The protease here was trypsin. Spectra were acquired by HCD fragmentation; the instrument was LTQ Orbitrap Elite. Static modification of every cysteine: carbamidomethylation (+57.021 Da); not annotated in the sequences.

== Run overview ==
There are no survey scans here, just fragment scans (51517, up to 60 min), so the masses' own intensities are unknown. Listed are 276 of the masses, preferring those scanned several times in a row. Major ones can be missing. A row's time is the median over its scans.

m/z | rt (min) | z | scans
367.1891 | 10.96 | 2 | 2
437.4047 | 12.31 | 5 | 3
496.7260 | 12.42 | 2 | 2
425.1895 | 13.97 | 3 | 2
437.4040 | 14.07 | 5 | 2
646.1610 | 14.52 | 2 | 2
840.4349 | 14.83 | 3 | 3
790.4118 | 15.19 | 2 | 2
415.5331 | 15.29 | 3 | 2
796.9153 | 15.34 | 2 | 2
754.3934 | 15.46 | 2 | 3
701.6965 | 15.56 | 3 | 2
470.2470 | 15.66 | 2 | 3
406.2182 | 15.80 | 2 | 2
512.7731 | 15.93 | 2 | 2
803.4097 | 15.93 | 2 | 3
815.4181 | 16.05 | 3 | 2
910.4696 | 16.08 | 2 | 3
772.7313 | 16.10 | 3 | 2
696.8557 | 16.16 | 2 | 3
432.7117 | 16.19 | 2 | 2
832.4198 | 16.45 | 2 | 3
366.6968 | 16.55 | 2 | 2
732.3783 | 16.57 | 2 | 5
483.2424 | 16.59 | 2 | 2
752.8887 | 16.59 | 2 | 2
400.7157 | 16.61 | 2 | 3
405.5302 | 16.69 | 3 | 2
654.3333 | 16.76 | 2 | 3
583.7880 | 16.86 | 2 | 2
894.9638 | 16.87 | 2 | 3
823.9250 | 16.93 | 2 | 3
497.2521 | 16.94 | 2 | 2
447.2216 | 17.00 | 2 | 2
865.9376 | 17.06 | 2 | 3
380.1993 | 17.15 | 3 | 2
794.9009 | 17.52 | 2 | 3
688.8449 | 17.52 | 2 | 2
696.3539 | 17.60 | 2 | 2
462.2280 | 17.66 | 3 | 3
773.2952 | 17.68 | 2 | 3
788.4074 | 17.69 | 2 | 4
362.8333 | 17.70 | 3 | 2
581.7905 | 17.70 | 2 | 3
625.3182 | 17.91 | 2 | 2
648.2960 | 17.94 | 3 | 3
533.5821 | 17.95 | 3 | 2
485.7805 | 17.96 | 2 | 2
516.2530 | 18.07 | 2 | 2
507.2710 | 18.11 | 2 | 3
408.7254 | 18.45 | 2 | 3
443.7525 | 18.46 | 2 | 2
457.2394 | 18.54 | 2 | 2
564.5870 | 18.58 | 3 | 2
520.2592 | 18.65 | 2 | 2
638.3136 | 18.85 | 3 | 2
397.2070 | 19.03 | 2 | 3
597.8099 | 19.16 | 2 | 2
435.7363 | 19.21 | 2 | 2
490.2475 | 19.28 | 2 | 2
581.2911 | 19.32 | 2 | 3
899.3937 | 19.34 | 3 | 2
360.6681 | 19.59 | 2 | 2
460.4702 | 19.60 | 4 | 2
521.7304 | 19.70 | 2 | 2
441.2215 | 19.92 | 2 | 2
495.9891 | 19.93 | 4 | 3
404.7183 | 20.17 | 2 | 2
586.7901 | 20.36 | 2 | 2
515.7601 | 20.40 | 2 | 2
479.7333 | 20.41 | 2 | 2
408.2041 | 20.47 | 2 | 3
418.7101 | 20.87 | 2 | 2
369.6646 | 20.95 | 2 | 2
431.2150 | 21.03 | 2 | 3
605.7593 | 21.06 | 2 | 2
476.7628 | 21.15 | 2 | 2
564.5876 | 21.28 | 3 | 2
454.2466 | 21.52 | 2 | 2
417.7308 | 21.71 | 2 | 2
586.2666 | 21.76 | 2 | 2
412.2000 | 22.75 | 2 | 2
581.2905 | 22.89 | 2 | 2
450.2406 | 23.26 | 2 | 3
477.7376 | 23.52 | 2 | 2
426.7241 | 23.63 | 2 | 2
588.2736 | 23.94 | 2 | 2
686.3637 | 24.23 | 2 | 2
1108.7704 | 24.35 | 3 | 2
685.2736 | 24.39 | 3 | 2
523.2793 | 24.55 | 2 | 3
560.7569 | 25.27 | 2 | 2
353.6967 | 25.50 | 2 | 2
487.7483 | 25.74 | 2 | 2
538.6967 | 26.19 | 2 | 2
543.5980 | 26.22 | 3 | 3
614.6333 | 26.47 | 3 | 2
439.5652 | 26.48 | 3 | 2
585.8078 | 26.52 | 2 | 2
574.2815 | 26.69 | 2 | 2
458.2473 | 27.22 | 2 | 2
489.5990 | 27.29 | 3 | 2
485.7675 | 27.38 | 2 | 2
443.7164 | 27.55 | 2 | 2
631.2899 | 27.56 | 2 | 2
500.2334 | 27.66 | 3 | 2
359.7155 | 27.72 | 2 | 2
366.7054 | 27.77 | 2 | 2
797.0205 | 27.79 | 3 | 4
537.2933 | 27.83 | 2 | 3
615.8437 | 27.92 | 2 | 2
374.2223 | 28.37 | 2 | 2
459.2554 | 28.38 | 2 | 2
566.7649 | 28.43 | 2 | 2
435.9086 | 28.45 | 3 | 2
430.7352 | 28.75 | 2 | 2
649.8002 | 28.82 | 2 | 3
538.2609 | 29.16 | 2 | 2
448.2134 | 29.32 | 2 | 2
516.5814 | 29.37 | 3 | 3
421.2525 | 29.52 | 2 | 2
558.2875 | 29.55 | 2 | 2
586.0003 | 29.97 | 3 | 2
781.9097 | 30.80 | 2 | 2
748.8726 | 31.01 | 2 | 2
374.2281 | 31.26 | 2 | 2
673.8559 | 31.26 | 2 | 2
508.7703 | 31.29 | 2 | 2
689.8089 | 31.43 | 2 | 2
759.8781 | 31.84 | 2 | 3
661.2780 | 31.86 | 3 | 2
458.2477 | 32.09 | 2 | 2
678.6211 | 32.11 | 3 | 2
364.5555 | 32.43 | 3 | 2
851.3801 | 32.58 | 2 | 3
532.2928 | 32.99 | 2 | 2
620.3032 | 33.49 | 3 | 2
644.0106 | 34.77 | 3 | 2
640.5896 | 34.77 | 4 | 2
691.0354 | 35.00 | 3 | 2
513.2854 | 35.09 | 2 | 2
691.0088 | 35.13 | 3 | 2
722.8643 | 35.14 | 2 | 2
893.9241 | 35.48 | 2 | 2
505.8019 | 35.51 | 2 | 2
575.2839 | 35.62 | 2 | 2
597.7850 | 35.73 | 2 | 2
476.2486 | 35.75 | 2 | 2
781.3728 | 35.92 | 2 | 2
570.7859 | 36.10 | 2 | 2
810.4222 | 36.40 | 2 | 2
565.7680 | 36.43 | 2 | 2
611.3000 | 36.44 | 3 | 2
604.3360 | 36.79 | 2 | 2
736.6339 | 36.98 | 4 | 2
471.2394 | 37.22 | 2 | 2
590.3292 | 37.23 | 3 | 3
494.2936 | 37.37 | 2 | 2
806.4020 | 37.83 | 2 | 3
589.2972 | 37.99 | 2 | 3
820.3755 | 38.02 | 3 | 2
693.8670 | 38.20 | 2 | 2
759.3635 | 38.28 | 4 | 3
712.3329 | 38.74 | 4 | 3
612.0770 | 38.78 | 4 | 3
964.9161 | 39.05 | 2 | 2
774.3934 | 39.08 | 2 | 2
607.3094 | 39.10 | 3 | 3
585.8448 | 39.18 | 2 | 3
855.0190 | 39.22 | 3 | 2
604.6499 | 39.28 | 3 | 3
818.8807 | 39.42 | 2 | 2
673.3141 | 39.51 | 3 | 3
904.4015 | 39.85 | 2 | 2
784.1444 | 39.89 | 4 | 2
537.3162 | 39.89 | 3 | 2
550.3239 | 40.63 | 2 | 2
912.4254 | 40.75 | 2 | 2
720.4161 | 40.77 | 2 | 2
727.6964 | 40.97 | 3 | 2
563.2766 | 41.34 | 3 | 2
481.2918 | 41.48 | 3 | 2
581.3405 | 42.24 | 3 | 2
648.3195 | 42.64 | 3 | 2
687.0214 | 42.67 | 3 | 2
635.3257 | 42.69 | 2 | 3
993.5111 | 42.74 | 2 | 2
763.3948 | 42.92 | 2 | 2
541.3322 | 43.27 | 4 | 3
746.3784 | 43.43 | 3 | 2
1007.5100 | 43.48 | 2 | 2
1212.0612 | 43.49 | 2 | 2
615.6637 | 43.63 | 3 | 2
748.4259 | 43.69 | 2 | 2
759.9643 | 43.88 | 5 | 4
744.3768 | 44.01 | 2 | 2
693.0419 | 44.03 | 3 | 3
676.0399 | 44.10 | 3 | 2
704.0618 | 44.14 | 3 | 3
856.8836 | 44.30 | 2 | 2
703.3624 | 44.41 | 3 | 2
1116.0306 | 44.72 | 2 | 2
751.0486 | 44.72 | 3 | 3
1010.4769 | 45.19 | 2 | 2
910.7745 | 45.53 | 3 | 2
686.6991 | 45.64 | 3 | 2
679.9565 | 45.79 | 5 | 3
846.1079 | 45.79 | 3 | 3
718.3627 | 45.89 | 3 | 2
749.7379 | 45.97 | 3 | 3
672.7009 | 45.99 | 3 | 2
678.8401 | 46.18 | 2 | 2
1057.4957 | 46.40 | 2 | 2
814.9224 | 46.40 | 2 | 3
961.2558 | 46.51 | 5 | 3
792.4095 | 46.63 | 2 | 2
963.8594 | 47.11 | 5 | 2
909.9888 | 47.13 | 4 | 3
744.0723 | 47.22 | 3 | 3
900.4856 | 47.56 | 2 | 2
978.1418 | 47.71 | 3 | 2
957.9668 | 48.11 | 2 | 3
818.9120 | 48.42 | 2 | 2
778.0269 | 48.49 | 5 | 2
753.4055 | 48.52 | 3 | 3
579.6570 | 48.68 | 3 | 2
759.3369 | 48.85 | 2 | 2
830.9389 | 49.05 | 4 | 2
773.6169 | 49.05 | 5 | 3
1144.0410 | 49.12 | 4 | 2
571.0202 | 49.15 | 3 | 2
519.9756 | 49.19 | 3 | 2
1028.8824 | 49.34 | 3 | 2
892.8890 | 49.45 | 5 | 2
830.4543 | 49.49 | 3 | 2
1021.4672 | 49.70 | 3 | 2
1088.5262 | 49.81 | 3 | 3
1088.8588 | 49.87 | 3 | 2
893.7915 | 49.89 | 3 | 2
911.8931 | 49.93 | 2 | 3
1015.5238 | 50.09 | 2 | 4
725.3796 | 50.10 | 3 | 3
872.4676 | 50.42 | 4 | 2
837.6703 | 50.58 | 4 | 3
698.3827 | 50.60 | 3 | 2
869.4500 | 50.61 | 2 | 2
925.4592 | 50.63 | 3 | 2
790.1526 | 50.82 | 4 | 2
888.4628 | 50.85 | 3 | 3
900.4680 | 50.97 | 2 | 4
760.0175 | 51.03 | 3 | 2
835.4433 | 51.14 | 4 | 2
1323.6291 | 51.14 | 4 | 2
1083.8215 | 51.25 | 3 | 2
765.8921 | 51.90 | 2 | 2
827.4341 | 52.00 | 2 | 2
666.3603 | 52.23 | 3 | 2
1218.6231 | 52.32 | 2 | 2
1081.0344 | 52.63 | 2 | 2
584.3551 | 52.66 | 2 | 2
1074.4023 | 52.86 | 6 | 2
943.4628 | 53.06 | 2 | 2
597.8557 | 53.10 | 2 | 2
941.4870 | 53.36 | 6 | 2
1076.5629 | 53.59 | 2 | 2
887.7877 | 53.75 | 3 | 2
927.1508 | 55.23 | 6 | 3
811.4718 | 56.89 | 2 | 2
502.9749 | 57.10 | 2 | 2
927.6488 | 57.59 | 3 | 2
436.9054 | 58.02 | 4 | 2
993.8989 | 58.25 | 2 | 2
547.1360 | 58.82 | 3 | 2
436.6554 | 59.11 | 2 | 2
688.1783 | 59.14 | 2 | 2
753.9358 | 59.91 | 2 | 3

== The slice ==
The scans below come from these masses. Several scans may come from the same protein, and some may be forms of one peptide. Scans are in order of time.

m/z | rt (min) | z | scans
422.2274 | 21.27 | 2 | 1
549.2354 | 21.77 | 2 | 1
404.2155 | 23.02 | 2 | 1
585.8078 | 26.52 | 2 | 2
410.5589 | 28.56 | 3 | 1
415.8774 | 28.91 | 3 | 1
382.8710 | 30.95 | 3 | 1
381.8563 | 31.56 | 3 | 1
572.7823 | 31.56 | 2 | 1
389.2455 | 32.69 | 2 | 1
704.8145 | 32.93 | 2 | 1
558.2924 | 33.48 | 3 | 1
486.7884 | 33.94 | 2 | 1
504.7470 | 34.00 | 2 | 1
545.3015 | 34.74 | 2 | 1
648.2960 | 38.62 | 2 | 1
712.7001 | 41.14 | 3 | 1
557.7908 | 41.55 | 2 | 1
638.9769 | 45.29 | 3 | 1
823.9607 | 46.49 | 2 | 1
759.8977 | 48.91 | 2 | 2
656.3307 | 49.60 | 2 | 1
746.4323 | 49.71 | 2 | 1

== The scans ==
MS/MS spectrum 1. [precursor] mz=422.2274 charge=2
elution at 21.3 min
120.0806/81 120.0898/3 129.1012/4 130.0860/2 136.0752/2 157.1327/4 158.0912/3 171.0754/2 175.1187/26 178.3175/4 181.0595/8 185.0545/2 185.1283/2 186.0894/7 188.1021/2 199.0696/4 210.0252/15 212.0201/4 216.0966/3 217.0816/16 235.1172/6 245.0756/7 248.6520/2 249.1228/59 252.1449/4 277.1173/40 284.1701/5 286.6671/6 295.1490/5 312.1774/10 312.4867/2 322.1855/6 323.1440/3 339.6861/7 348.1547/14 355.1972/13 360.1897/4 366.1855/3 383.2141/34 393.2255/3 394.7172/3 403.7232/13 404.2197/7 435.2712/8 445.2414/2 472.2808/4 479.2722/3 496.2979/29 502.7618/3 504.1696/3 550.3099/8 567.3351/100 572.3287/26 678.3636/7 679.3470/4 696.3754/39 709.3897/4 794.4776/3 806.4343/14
Peptide call: FEALAHR (99%)
Peak annotations: [(120.0806, "imm F"), (157.1327, "internal AL-CO"), (158.0912, "y1-NH3+"), (175.1187, "y1+"), (185.1283, "internal AL"), (248.6520, "y4++"), (249.1228, "a2+"), (277.1173, "b2+"), (284.1701, "y5++"), (295.1490, "y2-NH3+"), (312.1774, "y2+"), (339.6861, "y6-H2O++"), (348.1547, "b3+"), (366.1855, "y3-NH3+"), (383.2141, "y3+"), (393.2255, "internal ALAH"), (479.2722, "y4-NH3+"), (496.2979, "y4+"), (550.3099, "y5-NH3+"), (567.3351, "y5+"), (678.3636, "y6-H2O+"), (679.3470, "y6-NH3+"), (696.3754, "y6+")]
Likely also present: DENTPHHIFR/3 at m/z 422.54, with b2+ 245.0756, y2+ 322.1855, y3+ 435.2712, y4+ 572.3287, y5+ 709.3897, y6+ 806.4343

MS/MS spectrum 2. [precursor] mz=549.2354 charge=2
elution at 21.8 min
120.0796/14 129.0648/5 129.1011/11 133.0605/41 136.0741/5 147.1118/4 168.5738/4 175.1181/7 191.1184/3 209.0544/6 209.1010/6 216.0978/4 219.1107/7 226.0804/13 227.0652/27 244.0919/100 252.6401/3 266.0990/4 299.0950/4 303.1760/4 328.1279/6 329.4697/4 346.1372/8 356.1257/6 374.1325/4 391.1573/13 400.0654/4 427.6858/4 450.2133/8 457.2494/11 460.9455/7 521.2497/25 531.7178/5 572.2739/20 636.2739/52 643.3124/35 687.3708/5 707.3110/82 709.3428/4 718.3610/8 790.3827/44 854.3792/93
Peptide call: DQFADAM(+15.99)QR (99%)
Peak annotations: [(120.0796, "imm F"), (175.1181, "y1+"), (191.1184, "internal FA-CO"), (216.0978, "a2+"), (219.1107, "internal FA"), (226.0804, "b2-H2O+"), (227.0652, "b2-NH3+"), (244.0919, "b2+"), (303.1760, "y2+"), (374.1325, "b3-NH3+"), (391.1573, "b3+"), (450.2133, "y3+"), (457.2494, "y4-CH4SO+"), (521.2497, "y4+"), (572.2739, "y5-CH4SO+"), (636.2739, "y5+"), (643.3124, "y6-CH4SO+"), (707.3110, "y6+"), (790.3827, "y7-CH4SO+"), (854.3792, "y7+")]

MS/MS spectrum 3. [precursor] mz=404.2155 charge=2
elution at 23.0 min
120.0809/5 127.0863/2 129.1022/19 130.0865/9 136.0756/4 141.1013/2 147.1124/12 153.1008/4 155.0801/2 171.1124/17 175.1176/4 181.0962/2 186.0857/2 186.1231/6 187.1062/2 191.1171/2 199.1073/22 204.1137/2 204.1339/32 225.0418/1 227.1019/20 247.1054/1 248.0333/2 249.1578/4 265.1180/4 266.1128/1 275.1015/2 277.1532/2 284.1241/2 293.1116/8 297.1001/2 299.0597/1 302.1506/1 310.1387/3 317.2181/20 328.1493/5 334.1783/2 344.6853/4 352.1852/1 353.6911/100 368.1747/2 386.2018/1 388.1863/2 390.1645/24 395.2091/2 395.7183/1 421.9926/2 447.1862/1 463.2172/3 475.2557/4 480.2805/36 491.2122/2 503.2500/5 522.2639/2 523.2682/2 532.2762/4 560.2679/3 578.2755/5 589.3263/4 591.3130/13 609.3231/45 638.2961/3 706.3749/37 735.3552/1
Peptide call: TPEYLGK (99%)
Peak annotations: [(129.1022, "y1-H2O+"), (130.0865, "y1-NH3+"), (136.0756, "imm Y"), (147.1124, "y1+"), (171.1124, "a2+"), (181.0962, "b2-H2O+"), (186.1231, "y2-H2O+"), (187.1062, "y2-NH3+"), (199.1073, "b2+"), (204.1339, "y2+"), (227.1019, "internal PE"), (249.1578, "internal YL-CO"), (265.1180, "internal EY-CO"), (275.1015, "internal EY-H2O"), (277.1532, "internal YL"), (293.1116, "internal EY"), (310.1387, "b3-H2O+"), (317.2181, "y3+"), (328.1493, "b3+"), (344.6853, "y6-H2O++"), (353.6911, "y6++"), (390.1645, "internal PEY"), (395.2091, "precursor-H2O++"), (463.2172, "a4+"), (480.2805, "y4+"), (491.2122, "b4+"), (503.2500, "internal PEYL"), (560.2679, "internal PEYLG"), (591.3130, "y5-H2O+"), (609.3231, "y5+"), (706.3749, "y6+")]

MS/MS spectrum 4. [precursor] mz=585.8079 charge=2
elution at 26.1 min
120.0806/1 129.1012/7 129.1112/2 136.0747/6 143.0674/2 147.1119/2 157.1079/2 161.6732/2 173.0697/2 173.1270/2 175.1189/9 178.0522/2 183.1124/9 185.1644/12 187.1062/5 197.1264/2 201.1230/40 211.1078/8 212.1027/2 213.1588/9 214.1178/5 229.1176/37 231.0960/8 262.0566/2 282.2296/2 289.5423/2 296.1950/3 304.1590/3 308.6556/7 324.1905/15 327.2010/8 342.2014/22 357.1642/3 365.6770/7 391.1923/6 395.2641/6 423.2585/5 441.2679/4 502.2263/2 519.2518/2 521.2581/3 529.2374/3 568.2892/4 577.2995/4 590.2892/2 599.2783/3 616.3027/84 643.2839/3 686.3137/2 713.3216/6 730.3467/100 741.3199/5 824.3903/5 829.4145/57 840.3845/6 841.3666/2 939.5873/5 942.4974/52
Peptide call: EVLVNPQSER (99%)
Peak annotations: [(157.1079, "y1-H2O+"), (175.1189, "y1+"), (185.1644, "internal VL-CO"), (201.1230, "a2+"), (211.1078, "b2-H2O+"), (212.1027, "internal NP"), (213.1588, "internal VL"), (214.1178, "internal VN"), (229.1176, "b2+"), (304.1590, "y2+"), (308.6556, "y5++"), (324.1905, "b3-H2O+"), (327.2010, "internal LVN"), (342.2014, "b3+"), (357.1642, "y6-NH3++"), (365.6770, "y6++"), (391.1923, "y3+"), (423.2585, "b4-H2O+"), (441.2679, "b4+"), (502.2263, "y4-NH3+"), (519.2518, "y4+"), (577.2995, "precursor-NH3++"), (599.2783, "y5-NH3+"), (616.3027, "y5+"), (713.3216, "y6-NH3+"), (730.3467, "y6+"), (829.4145, "y7+"), (942.4974, "y8+")]

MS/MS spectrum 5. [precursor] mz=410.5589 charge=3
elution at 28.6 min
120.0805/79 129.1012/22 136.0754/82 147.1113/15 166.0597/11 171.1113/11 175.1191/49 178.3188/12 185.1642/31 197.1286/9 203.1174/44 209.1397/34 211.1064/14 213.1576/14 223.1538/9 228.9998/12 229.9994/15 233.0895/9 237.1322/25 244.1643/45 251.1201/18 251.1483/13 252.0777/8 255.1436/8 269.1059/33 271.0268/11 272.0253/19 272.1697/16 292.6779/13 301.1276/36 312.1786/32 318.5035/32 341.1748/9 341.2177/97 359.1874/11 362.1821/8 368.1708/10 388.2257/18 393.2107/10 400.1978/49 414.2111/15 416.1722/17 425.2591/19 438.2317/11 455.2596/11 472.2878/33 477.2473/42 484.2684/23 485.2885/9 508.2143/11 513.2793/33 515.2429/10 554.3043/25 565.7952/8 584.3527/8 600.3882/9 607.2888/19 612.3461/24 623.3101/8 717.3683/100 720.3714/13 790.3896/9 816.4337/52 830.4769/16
Peptide call: VYHIVYNPPK (99%)
Peak annotations: [(129.1012, "y1-H2O+"), (136.0754, "imm Y"), (147.1113, "y1+"), (171.1113, "y3++"), (244.1643, "y2+"), (341.2177, "y3+"), (400.1978, "b3+"), (414.2111, "internal YHI"), (438.2317, "y4-NH3+"), (455.2596, "y4+"), (484.2684, "y8++"), (513.2793, "b4+"), (565.7952, "y9++"), (584.3527, "a5+"), (612.3461, "b5+"), (830.4769, "y7+")]

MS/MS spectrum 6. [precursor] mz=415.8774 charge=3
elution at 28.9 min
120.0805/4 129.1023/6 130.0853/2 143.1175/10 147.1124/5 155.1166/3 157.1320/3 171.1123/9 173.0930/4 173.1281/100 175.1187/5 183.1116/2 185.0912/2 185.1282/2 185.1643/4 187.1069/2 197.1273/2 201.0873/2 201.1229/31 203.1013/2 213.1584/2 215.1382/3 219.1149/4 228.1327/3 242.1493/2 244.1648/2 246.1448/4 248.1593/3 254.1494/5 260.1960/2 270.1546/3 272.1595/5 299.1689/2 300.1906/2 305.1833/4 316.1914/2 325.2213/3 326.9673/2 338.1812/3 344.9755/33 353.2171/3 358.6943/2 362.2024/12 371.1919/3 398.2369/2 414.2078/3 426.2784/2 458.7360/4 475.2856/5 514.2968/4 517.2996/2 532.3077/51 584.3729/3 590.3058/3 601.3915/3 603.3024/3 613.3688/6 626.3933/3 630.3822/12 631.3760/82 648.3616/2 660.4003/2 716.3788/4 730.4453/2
Peptide call: ESIAELQHYR (90%)
Peak annotations: [(175.1187, "y1+"), (338.1812, "y2+"), (358.6943, "y5++"), (414.2078, "y6-H2O++"), (458.7360, "y7++"), (603.3024, "y4+"), (716.3788, "y5+")]

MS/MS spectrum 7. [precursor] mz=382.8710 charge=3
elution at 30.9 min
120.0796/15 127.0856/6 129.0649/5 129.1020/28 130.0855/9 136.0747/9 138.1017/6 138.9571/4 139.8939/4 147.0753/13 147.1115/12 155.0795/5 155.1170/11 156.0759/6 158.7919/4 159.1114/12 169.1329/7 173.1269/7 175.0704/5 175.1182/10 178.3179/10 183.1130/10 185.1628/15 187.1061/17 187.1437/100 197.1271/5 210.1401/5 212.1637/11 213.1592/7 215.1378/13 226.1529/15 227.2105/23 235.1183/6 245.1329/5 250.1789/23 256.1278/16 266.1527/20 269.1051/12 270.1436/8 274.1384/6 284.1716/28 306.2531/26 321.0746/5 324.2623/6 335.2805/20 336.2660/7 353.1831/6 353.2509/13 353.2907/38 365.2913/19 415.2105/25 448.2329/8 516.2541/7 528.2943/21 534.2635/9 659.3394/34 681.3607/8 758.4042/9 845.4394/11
Peptide call: TISSVMIMHK (99%)
Peak annotations: [(129.1020, "y1-H2O+"), (130.0855, "y1-NH3+"), (147.1115, "y1+"), (187.1437, "a2+"), (197.1271, "b2-H2O+"), (215.1378, "b2+"), (256.1278, "internal SSV-H2O"), (274.1384, "internal SSV"), (284.1716, "y2+"), (415.2105, "y3+"), (528.2943, "y4+"), (659.3394, "y5+"), (758.4042, "y6+"), (845.4394, "y7+")]

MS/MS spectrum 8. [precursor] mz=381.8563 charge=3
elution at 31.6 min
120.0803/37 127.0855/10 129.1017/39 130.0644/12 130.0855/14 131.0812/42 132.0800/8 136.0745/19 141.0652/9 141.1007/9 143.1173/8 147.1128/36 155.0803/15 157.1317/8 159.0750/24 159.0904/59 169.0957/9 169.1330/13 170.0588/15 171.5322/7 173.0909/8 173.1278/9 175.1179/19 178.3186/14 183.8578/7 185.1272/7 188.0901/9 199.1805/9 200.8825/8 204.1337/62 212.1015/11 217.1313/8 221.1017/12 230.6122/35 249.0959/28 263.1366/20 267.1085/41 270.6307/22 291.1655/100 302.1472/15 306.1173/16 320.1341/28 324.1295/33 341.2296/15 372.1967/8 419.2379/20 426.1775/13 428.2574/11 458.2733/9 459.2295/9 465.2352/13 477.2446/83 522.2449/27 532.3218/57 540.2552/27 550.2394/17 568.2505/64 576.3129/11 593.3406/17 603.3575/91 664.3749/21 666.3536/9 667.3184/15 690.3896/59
Peptide call: EHGPFVWSGK (99%)
Peak annotations: [(120.0803, "imm F"), (127.0855, "internal GP-CO"), (129.1017, "y1-H2O+"), (130.0855, "y1-NH3+"), (147.1128, "y1+"), (155.0803, "internal GP"), (159.0904, "imm W"), (204.1337, "y2+"), (230.6122, "y4-NH3++"), (249.0959, "b2-H2O+"), (267.1085, "b2+"), (291.1655, "y3+"), (302.1472, "internal GPF"), (306.1173, "b3-H2O+"), (324.1295, "b3+"), (459.2295, "y4-H2O+"), (477.2446, "y4+"), (540.2552, "a5+"), (550.2394, "b5-H2O+"), (568.2505, "b5+"), (576.3129, "y5+"), (667.3184, "b6+")]

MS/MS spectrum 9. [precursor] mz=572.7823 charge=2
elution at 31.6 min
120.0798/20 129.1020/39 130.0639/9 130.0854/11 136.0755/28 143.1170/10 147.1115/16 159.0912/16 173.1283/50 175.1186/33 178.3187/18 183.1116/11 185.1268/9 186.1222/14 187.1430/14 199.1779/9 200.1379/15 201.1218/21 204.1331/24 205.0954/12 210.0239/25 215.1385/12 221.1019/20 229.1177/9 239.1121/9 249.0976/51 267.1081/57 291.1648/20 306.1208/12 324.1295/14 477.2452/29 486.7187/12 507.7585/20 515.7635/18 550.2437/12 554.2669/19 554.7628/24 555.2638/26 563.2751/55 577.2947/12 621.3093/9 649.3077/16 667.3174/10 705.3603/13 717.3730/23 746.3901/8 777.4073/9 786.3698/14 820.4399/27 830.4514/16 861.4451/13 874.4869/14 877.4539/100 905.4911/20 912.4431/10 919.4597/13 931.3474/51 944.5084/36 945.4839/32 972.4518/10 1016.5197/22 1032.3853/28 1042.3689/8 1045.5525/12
Peptide call: EHGPFVWSGK with an M+1 precursor (99%)
Peak annotations: [(120.0798, "imm F"), (129.1020, "y1-H2O+"), (130.0854, "y1-NH3+"), (147.1115, "y1+"), (159.0912, "imm W"), (186.1222, "y2-H2O+"), (204.1331, "y2+"), (239.1121, "a2+"), (249.0976, "b2-H2O+"), (267.1081, "b2+"), (291.1648, "y3+"), (306.1208, "b3-H2O+"), (324.1295, "b3+"), (477.2452, "y4+"), (507.7585, "y9++"), (550.2437, "b5-H2O+"), (563.2751, "precursor-H2O++"), (649.3077, "b6-H2O+"), (667.3174, "b6+"), (705.3603, "y6-H2O+"), (820.4399, "y7+"), (877.4539, "y8+")]

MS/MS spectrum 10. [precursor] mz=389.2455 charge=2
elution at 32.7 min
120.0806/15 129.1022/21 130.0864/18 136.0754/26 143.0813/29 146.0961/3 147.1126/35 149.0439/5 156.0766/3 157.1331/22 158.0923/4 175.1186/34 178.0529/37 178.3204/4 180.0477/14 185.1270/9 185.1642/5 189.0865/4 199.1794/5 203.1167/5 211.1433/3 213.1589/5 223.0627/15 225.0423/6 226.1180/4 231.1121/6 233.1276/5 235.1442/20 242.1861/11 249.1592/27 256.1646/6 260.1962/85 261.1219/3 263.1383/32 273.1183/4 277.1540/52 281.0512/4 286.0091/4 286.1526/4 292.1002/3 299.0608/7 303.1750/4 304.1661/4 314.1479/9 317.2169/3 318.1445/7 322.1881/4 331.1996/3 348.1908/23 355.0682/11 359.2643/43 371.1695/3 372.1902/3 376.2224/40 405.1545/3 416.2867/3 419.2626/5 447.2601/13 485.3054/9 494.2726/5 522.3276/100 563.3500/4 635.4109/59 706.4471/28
Peptide call: AAIYVLK (99%)
Peak annotations: [(129.1022, "y1-H2O+"), (130.0864, "y1-NH3+"), (136.0754, "imm Y"), (143.0813, "b2+"), (147.1126, "y1+"), (157.1331, "internal AI-CO"), (185.1270, "internal AI"), (185.1642, "internal VL-CO"), (213.1589, "internal VL"), (235.1442, "internal YV-CO"), (242.1861, "y2-H2O+"), (249.1592, "internal IY-CO"), (256.1646, "b3+"), (260.1962, "y2+"), (263.1383, "internal YV"), (277.1540, "internal IY"), (348.1908, "internal AIY"), (359.2643, "y3+"), (376.2224, "internal IYV"), (447.2601, "internal AIYV"), (522.3276, "y4+"), (635.4109, "y5+"), (706.4471, "y6+")]

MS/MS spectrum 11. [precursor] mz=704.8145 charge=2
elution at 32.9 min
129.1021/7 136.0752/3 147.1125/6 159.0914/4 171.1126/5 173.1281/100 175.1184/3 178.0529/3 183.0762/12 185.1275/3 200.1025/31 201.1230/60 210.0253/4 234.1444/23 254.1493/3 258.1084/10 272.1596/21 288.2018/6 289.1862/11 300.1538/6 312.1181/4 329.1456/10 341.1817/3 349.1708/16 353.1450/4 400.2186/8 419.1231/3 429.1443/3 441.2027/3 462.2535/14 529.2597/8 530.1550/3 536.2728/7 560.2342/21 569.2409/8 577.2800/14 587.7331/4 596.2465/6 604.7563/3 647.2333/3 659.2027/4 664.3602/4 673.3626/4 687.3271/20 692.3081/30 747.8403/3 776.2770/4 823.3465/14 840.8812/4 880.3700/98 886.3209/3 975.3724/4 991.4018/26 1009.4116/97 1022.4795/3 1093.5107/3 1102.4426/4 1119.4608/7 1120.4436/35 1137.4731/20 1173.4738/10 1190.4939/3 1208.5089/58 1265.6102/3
Peptide call: SLAQEGMDDLDSK (99%)
Peak annotations: [(129.1021, "y1-H2O+"), (147.1125, "y1+"), (173.1281, "a2+"), (185.1275, "internal LA"), (200.1025, "internal AQ"), (201.1230, "b2+"), (234.1444, "y2+"), (254.1493, "b3-H2O+"), (258.1084, "internal QE"), (272.1596, "b3+"), (329.1456, "internal AQE"), (349.1708, "y3+"), (400.2186, "b4+"), (419.1231, "internal GMDD"), (462.2535, "y4+"), (529.2597, "b5+"), (560.2342, "y10-H2O++"), (569.2409, "y10++"), (577.2800, "y5+"), (596.2465, "y11-NH3++"), (604.7563, "y11++"), (692.3081, "y6+"), (823.3465, "y7+"), (880.3700, "y8+"), (991.4018, "y9-H2O+"), (1009.4116, "y9+"), (1119.4608, "y10-H2O+"), (1120.4436, "y10-NH3+"), (1137.4731, "y10+"), (1190.4939, "y11-H2O+"), (1208.5089, "y11+")]

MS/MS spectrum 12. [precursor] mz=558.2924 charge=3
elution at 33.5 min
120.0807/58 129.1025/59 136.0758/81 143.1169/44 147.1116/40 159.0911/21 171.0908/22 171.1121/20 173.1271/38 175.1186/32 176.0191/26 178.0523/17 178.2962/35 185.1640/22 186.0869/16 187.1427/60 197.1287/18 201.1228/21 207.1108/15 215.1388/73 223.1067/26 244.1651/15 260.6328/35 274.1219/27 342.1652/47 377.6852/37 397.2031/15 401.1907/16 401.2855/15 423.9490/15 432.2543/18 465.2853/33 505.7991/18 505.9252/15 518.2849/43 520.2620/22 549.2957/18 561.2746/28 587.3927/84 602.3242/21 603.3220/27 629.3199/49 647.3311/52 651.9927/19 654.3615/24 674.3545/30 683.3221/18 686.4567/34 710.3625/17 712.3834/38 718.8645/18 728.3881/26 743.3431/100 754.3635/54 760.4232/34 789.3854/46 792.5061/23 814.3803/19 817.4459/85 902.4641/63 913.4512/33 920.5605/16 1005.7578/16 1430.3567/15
Peptide call: RPM(+15.99)LDNLGLENTGVK (99%)
Peak annotations: [(129.1025, "y1-H2O+"), (147.1116, "y1+"), (401.1907, "b3+"), (518.2849, "y5+"), (629.3199, "b5+"), (647.3311, "y6+"), (710.3625, "y13++"), (743.3431, "b6+"), (760.4232, "y7+"), (817.4459, "y8+"), (913.4512, "b8+")]

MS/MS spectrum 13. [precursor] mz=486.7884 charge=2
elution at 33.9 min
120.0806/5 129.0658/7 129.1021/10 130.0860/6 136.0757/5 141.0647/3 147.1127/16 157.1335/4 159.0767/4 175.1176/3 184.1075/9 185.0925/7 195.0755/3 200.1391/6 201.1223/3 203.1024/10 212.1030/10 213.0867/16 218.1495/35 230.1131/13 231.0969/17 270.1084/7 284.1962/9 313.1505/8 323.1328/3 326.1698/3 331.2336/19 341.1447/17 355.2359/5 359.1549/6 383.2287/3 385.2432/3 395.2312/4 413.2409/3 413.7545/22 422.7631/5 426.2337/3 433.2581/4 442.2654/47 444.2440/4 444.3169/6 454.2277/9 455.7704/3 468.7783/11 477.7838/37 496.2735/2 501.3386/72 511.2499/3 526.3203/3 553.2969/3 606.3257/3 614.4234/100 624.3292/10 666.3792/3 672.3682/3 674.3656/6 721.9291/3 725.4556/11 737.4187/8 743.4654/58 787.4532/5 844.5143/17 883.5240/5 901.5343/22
Peptide call: AGTELGLIAK (99%)
Peak annotations: [(129.0658, "b2+"), (129.1021, "y1-H2O+"), (130.0860, "y1-NH3+"), (141.0647, "internal GT-H2O"), (147.1127, "y1+"), (159.0767, "internal GT"), (200.1391, "y2-H2O+"), (201.1223, "y2-NH3+"), (203.1024, "internal TE-CO"), (212.1030, "b3-H2O+"), (213.0867, "internal TE-H2O"), (218.1495, "y2+"), (230.1131, "b3+"), (231.0969, "internal TE"), (284.1962, "internal LGL"), (331.2336, "y3+"), (341.1447, "b4-H2O+"), (355.2359, "internal GLIA"), (359.1549, "b4+"), (413.2409, "internal ELGL"), (413.7545, "y8-H2O++"), (422.7631, "y8++"), (442.2654, "y9-H2O++"), (444.3169, "y4+"), (454.2277, "b5-H2O+"), (477.7838, "precursor-H2O++"), (501.3386, "y5+"), (511.2499, "b6-H2O+"), (614.4234, "y6+"), (624.3292, "b7-H2O+"), (725.4556, "y7-H2O+"), (737.4187, "b8-H2O+"), (743.4654, "y7+"), (844.5143, "y8+"), (883.5240, "y9-H2O+"), (901.5343, "y9+")]

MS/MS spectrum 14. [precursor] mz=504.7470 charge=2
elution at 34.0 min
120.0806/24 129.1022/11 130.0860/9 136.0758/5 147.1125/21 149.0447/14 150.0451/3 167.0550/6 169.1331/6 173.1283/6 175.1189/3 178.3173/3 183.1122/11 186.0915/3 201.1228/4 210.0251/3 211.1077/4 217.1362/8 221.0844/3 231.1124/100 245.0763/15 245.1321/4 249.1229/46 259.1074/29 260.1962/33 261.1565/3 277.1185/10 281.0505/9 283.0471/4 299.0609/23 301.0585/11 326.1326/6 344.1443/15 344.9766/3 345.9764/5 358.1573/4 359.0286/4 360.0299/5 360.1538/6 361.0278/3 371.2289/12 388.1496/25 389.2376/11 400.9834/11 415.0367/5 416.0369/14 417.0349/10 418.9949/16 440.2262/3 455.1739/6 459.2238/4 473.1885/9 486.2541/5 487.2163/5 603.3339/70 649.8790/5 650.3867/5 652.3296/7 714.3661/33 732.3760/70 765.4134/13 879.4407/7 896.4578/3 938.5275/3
Peptide call: EFEVDEIK (99%)
Peak annotations: [(120.0806, "imm F"), (129.1022, "y1-H2O+"), (130.0860, "y1-NH3+"), (147.1125, "y1+"), (245.0763, "internal DE"), (249.1229, "a2+"), (259.1074, "b2-H2O+"), (260.1962, "y2+"), (277.1185, "b2+"), (326.1326, "internal EVD-H2O"), (344.1443, "internal EVD"), (358.1573, "internal DEI"), (371.2289, "y3-H2O+"), (388.1496, "b3-H2O+"), (389.2376, "y3+"), (440.2262, "y7++"), (473.1885, "internal EVDE"), (486.2541, "y4-H2O+"), (487.2163, "b4-H2O+"), (603.3339, "y5+"), (714.3661, "y6-H2O+"), (732.3760, "y6+"), (879.4407, "y7+")]

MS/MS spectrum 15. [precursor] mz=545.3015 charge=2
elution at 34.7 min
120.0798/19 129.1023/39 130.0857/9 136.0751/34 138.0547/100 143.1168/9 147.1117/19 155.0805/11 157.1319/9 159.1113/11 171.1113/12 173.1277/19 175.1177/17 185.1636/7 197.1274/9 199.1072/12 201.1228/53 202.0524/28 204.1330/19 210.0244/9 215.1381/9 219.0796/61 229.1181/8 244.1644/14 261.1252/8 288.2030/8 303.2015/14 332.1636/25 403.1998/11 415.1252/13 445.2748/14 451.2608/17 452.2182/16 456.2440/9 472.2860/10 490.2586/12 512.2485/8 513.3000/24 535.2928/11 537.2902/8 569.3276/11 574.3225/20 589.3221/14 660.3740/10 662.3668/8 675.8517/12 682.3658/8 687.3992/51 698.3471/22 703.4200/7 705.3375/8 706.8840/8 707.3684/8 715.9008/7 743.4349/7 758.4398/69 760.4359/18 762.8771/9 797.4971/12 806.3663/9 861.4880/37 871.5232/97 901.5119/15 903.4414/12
Peptide call: AM(+15.99)LALEAAVGK (99%)
Peak annotations: [(129.1023, "y1-H2O+"), (130.0857, "y1-NH3+"), (147.1117, "y1+"), (155.0805, "b2-CH4SO+"), (204.1330, "y2+"), (219.0796, "b2+"), (303.2015, "y3+"), (332.1636, "b3+"), (403.1998, "b4+"), (445.2748, "y5+"), (513.3000, "precursor-CH4SO++"), (574.3225, "y6+"), (687.3992, "y7+"), (698.3471, "b7-H2O+"), (758.4398, "y8+"), (871.5232, "y9+")]

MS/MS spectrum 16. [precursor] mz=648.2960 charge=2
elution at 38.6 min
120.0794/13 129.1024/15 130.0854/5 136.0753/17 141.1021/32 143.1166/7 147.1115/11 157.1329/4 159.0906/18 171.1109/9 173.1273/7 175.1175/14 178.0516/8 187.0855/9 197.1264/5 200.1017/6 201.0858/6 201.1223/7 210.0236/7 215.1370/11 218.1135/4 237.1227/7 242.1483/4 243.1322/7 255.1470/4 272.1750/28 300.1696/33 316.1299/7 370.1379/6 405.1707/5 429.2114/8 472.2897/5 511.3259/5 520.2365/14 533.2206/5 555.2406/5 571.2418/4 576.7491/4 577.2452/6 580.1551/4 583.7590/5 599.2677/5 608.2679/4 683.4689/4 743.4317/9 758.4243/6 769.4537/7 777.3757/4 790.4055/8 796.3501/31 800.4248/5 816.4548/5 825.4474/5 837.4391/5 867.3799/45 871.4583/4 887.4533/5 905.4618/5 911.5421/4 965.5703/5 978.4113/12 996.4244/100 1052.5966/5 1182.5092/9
Peptide call: LWEAFESEER (99%)
Peak annotations: [(120.0794, "imm F"), (159.0906, "imm W"), (175.1175, "y1+"), (201.0858, "internal EA"), (272.1750, "a2+"), (300.1696, "b2+"), (316.1299, "internal WE"), (429.2114, "b3+"), (520.2365, "y4+"), (796.3501, "y6+"), (867.3799, "y7+"), (978.4113, "y8-H2O+"), (996.4244, "y8+"), (1182.5092, "y9+")]

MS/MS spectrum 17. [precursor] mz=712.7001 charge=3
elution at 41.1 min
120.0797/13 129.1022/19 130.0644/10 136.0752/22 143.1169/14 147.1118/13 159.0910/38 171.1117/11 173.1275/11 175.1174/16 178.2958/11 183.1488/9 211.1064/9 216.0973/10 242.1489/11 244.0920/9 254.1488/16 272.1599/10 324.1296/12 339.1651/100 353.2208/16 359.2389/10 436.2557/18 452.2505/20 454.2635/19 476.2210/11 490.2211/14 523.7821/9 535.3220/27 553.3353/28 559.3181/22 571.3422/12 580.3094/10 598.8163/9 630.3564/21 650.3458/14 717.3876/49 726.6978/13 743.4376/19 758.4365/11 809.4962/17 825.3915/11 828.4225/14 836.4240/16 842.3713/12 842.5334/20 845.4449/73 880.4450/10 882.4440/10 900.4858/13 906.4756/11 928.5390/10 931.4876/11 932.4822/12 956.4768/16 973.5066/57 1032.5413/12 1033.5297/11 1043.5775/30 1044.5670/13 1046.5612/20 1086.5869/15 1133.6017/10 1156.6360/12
Peptide call: ADHYLNQHIDGLAAEVAGIK with an M+1 precursor (90%)
Peak annotations: [(129.1022, "y1-H2O+"), (136.0752, "imm Y"), (147.1118, "y1+"), (324.1296, "b3+"), (436.2557, "y9++"), (490.2211, "b8++"), (650.3458, "y18+++"), (758.4365, "y8+"), (842.3713, "b7+"), (906.4756, "y17++"), (928.5390, "y10+"), (1032.5413, "y19++"), (1043.5775, "y11+"), (1156.6360, "y12+")]

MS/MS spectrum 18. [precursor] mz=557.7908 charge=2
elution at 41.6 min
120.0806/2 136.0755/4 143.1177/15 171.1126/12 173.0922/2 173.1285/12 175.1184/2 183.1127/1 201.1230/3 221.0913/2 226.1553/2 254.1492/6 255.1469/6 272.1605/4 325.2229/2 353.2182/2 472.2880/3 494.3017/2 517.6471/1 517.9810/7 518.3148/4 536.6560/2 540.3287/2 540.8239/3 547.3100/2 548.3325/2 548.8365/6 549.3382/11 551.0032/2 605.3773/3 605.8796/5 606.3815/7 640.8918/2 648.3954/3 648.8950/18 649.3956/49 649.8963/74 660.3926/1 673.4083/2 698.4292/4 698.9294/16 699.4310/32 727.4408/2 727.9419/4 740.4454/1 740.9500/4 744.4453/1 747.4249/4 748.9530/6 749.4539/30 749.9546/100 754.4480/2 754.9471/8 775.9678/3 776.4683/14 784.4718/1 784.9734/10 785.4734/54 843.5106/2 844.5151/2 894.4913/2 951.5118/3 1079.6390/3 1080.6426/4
Peptide call: YGFSILETGK (90%)
Peak annotations: [(120.0806, "imm F"), (136.0755, "imm Y"), (221.0913, "b2+"), (547.3100, "y5+"), (660.3926, "y6+"), (747.4249, "y7+"), (894.4913, "y8+"), (951.5118, "y9+")]

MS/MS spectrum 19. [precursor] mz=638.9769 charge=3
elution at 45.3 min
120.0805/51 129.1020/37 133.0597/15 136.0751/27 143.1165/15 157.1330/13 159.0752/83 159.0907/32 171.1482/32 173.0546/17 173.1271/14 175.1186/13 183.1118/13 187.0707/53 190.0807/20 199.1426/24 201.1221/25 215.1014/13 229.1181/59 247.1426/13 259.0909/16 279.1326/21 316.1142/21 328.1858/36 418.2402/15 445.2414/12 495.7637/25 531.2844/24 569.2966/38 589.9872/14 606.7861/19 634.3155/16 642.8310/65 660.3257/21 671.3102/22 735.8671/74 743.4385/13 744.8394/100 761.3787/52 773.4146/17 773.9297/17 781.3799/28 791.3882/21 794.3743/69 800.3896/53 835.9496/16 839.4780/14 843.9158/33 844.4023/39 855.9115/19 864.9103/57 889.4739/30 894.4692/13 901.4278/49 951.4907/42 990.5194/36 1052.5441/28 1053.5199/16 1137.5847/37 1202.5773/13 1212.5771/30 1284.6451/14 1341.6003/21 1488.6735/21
Peptide call: IDVVFECTGLFTDRDK (99%)
Peak annotations: [(120.0805, "imm F"), (129.1020, "y1-H2O+"), (201.1221, "a2+"), (229.1181, "b2+"), (328.1858, "b3+"), (418.2402, "y3+"), (606.7861, "y10++"), (634.3155, "y5+"), (671.3102, "y11++"), (744.8394, "y12++"), (781.3799, "y6+"), (794.3743, "y13++"), (843.9158, "y14++"), (894.4692, "y7+"), (901.4278, "y15++"), (951.4907, "y8+"), (1052.5441, "y9+"), (1212.5771, "y10+"), (1341.6003, "y11+"), (1488.6735, "y12+")]

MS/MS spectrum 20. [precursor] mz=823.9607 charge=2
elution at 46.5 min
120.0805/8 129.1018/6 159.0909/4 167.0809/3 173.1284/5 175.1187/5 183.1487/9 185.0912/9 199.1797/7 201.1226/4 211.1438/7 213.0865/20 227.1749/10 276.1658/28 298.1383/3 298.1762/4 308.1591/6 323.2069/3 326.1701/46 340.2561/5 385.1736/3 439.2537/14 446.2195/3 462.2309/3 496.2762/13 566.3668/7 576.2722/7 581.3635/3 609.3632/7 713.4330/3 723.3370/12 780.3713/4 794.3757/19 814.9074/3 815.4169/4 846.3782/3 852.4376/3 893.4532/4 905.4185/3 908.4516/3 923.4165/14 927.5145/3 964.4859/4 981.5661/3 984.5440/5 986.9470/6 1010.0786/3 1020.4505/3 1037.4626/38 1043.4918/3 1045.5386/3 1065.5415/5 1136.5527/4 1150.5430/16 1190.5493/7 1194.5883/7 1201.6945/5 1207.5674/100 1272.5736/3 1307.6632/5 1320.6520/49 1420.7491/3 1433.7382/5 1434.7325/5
Peptide call: ILLIETALTENSTTK (90%)
Peak annotations: [(129.1018, "y1-H2O+"), (199.1797, "a2+"), (227.1749, "b2+"), (340.2561, "b3+"), (780.3713, "y7+"), (893.4532, "y8+"), (964.4859, "y9+"), (1065.5415, "y10+"), (1194.5883, "y11+"), (1307.6632, "y12+"), (1420.7491, "y13+")]
Likely also present: DPILGLNEAFNADTR/2 at m/z 823.41, with y1+ 175.1187, b2+ 213.0865, y2+ 276.1658, b3+ 326.1701, b4+ 439.2537, y4+ 462.2309, b5+ 496.2762, y5+ 576.2722, b6+ 609.3632, y6+ 723.3370, y7+ 794.3757, y8+ 923.4165, y9+ 1037.4626, y10+ 1150.5430, y11+ 1207.5674, y12+ 1320.6520, y13+ 1433.7382

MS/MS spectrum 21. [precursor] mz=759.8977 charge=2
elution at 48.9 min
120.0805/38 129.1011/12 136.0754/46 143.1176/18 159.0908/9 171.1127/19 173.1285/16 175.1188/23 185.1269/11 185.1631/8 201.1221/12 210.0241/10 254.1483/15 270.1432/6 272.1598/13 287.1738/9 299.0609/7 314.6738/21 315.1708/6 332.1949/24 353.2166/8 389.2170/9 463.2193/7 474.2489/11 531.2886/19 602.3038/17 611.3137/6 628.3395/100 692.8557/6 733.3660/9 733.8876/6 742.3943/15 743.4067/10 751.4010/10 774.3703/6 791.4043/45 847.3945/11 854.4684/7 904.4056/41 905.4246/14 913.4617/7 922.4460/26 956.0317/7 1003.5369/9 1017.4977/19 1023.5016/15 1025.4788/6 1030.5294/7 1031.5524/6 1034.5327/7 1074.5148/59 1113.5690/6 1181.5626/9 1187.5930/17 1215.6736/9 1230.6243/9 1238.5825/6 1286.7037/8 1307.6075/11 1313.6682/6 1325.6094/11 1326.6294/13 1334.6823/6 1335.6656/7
Peptide call: IAFIGLGNMGAPMAR (99%)
Peak annotations: [(120.0805, "imm F"), (175.1188, "y1+"), (185.1269, "b2+"), (332.1949, "b3+"), (389.2170, "internal AFIG"), (474.2489, "y4+"), (602.3038, "y6+"), (751.4010, "precursor-NH3++"), (847.3945, "y8+"), (904.4056, "y9+"), (1017.4977, "y10+"), (1074.5148, "y11+"), (1187.5930, "y12+"), (1334.6823, "y13+")]

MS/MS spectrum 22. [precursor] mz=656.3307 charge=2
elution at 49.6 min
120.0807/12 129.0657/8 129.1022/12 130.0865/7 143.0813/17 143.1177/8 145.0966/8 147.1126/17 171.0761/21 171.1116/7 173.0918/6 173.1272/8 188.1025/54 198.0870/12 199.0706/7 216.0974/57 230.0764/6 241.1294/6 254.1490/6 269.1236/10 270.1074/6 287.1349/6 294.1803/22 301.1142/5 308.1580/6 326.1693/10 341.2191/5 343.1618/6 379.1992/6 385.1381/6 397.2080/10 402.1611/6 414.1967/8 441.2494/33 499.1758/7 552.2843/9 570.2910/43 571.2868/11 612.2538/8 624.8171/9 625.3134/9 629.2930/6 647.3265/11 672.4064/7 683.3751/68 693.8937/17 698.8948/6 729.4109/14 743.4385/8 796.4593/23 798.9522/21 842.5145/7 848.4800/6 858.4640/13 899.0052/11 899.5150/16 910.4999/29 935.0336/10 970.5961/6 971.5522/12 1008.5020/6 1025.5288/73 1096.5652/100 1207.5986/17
Peptide call: NTADNIIEFFK (99%)
Peak annotations: [(120.0807, "imm F"), (129.1022, "y1-H2O+"), (130.0865, "y1-NH3+"), (145.0966, "internal TA-CO"), (147.1126, "y1+"), (173.0918, "internal TA"), (188.1025, "a2+"), (198.0870, "b2-H2O+"), (199.0706, "b2-NH3+"), (216.0974, "b2+"), (230.0764, "internal DN"), (269.1236, "b3-H2O+"), (270.1074, "b3-NH3+"), (287.1349, "b3+"), (294.1803, "y2+"), (301.1142, "internal ADN"), (341.2191, "internal NII"), (343.1618, "internal DNI"), (385.1381, "b4-NH3+"), (402.1611, "b4+"), (414.1967, "internal ADNI"), (441.2494, "y3+"), (499.1758, "b5-NH3+"), (552.2843, "y4-H2O+"), (570.2910, "y4+"), (629.2930, "b6+"), (647.3265, "precursor-H2O++"), (683.3751, "y5+"), (796.4593, "y6+"), (910.4999, "y7+"), (1008.5020, "y8-NH3+"), (1025.5288, "y8+"), (1096.5652, "y9+")]

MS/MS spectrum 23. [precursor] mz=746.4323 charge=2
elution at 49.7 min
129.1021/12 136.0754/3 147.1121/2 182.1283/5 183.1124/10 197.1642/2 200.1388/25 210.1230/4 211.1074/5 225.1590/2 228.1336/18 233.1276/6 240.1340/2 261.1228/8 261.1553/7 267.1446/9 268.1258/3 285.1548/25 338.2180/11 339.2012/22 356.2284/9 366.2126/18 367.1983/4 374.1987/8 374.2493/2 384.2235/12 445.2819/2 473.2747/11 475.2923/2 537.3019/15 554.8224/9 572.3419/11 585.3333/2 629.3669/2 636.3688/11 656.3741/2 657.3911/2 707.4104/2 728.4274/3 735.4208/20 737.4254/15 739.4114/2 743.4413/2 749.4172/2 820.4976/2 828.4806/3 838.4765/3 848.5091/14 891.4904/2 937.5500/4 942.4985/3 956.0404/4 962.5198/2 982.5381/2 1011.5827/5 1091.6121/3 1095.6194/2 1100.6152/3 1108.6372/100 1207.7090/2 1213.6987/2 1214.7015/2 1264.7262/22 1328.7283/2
Peptide call: QVGVPYIVVYLNK (99%)
Peak annotations: [(129.1021, "y1-H2O+"), (136.0754, "imm Y"), (147.1121, "y1+"), (200.1388, "a2+"), (210.1230, "b2-H2O+"), (211.1074, "b2-NH3+"), (228.1336, "b2+"), (233.1276, "internal PY-CO"), (261.1228, "internal PY"), (261.1553, "y2+"), (267.1446, "b3-H2O+"), (268.1258, "b3-NH3+"), (285.1548, "b3+"), (356.2284, "y3-H2O+"), (366.2126, "b4-H2O+"), (367.1983, "b4-NH3+"), (384.2235, "b4+"), (473.2747, "internal VPYI"), (475.2923, "internal YIVV"), (537.3019, "y4+"), (554.8224, "y9++"), (572.3419, "internal PYIVV"), (636.3688, "y5+"), (737.4254, "precursor-H2O++"), (739.4114, "b7-H2O+"), (838.4765, "b8-H2O+"), (937.5500, "b9-H2O+"), (1011.5827, "y8+"), (1091.6121, "y9-NH3+"), (1100.6152, "b10-H2O+"), (1108.6372, "y9+"), (1207.7090, "y10+"), (1213.6987, "b11-H2O+"), (1214.7015, "b11-H2O+ M+1"), (1264.7262, "y11+"), (1328.7283, "b12-NH3+")]

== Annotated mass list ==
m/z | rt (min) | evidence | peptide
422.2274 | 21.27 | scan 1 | FEALAHR
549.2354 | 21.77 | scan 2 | DQFADAM(+15.99)QR
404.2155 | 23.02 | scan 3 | TPEYLGK
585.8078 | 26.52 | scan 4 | EVLVNPQSER
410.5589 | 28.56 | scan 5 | VYHIVYNPPK
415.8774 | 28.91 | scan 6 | ESIAELQHYR
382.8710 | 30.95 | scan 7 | TISSVMIMHK
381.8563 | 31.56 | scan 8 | EHGPFVWSGK
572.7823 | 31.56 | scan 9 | EHGPFVWSGK with an M+1 precursor
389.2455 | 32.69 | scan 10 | AAIYVLK
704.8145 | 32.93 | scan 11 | SLAQEGMDDLDSK
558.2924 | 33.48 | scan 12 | RPM(+15.99)LDNLGLENTGVK
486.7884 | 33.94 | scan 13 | AGTELGLIAK
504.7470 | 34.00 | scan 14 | EFEVDEIK
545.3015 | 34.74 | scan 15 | AM(+15.99)LALEAAVGK
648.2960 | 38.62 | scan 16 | LWEAFESEER
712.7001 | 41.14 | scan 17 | ADHYLNQHIDGLAAEVAGIK with an M+1 precursor
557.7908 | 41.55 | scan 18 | YGFSILETGK
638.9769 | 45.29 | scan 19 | IDVVFECTGLFTDRDK
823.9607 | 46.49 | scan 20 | ILLIETALTENSTTK
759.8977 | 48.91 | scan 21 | IAFIGLGNMGAPMAR
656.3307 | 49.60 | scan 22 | NTADNIIEFFK
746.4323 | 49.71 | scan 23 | QVGVPYIVVYLNK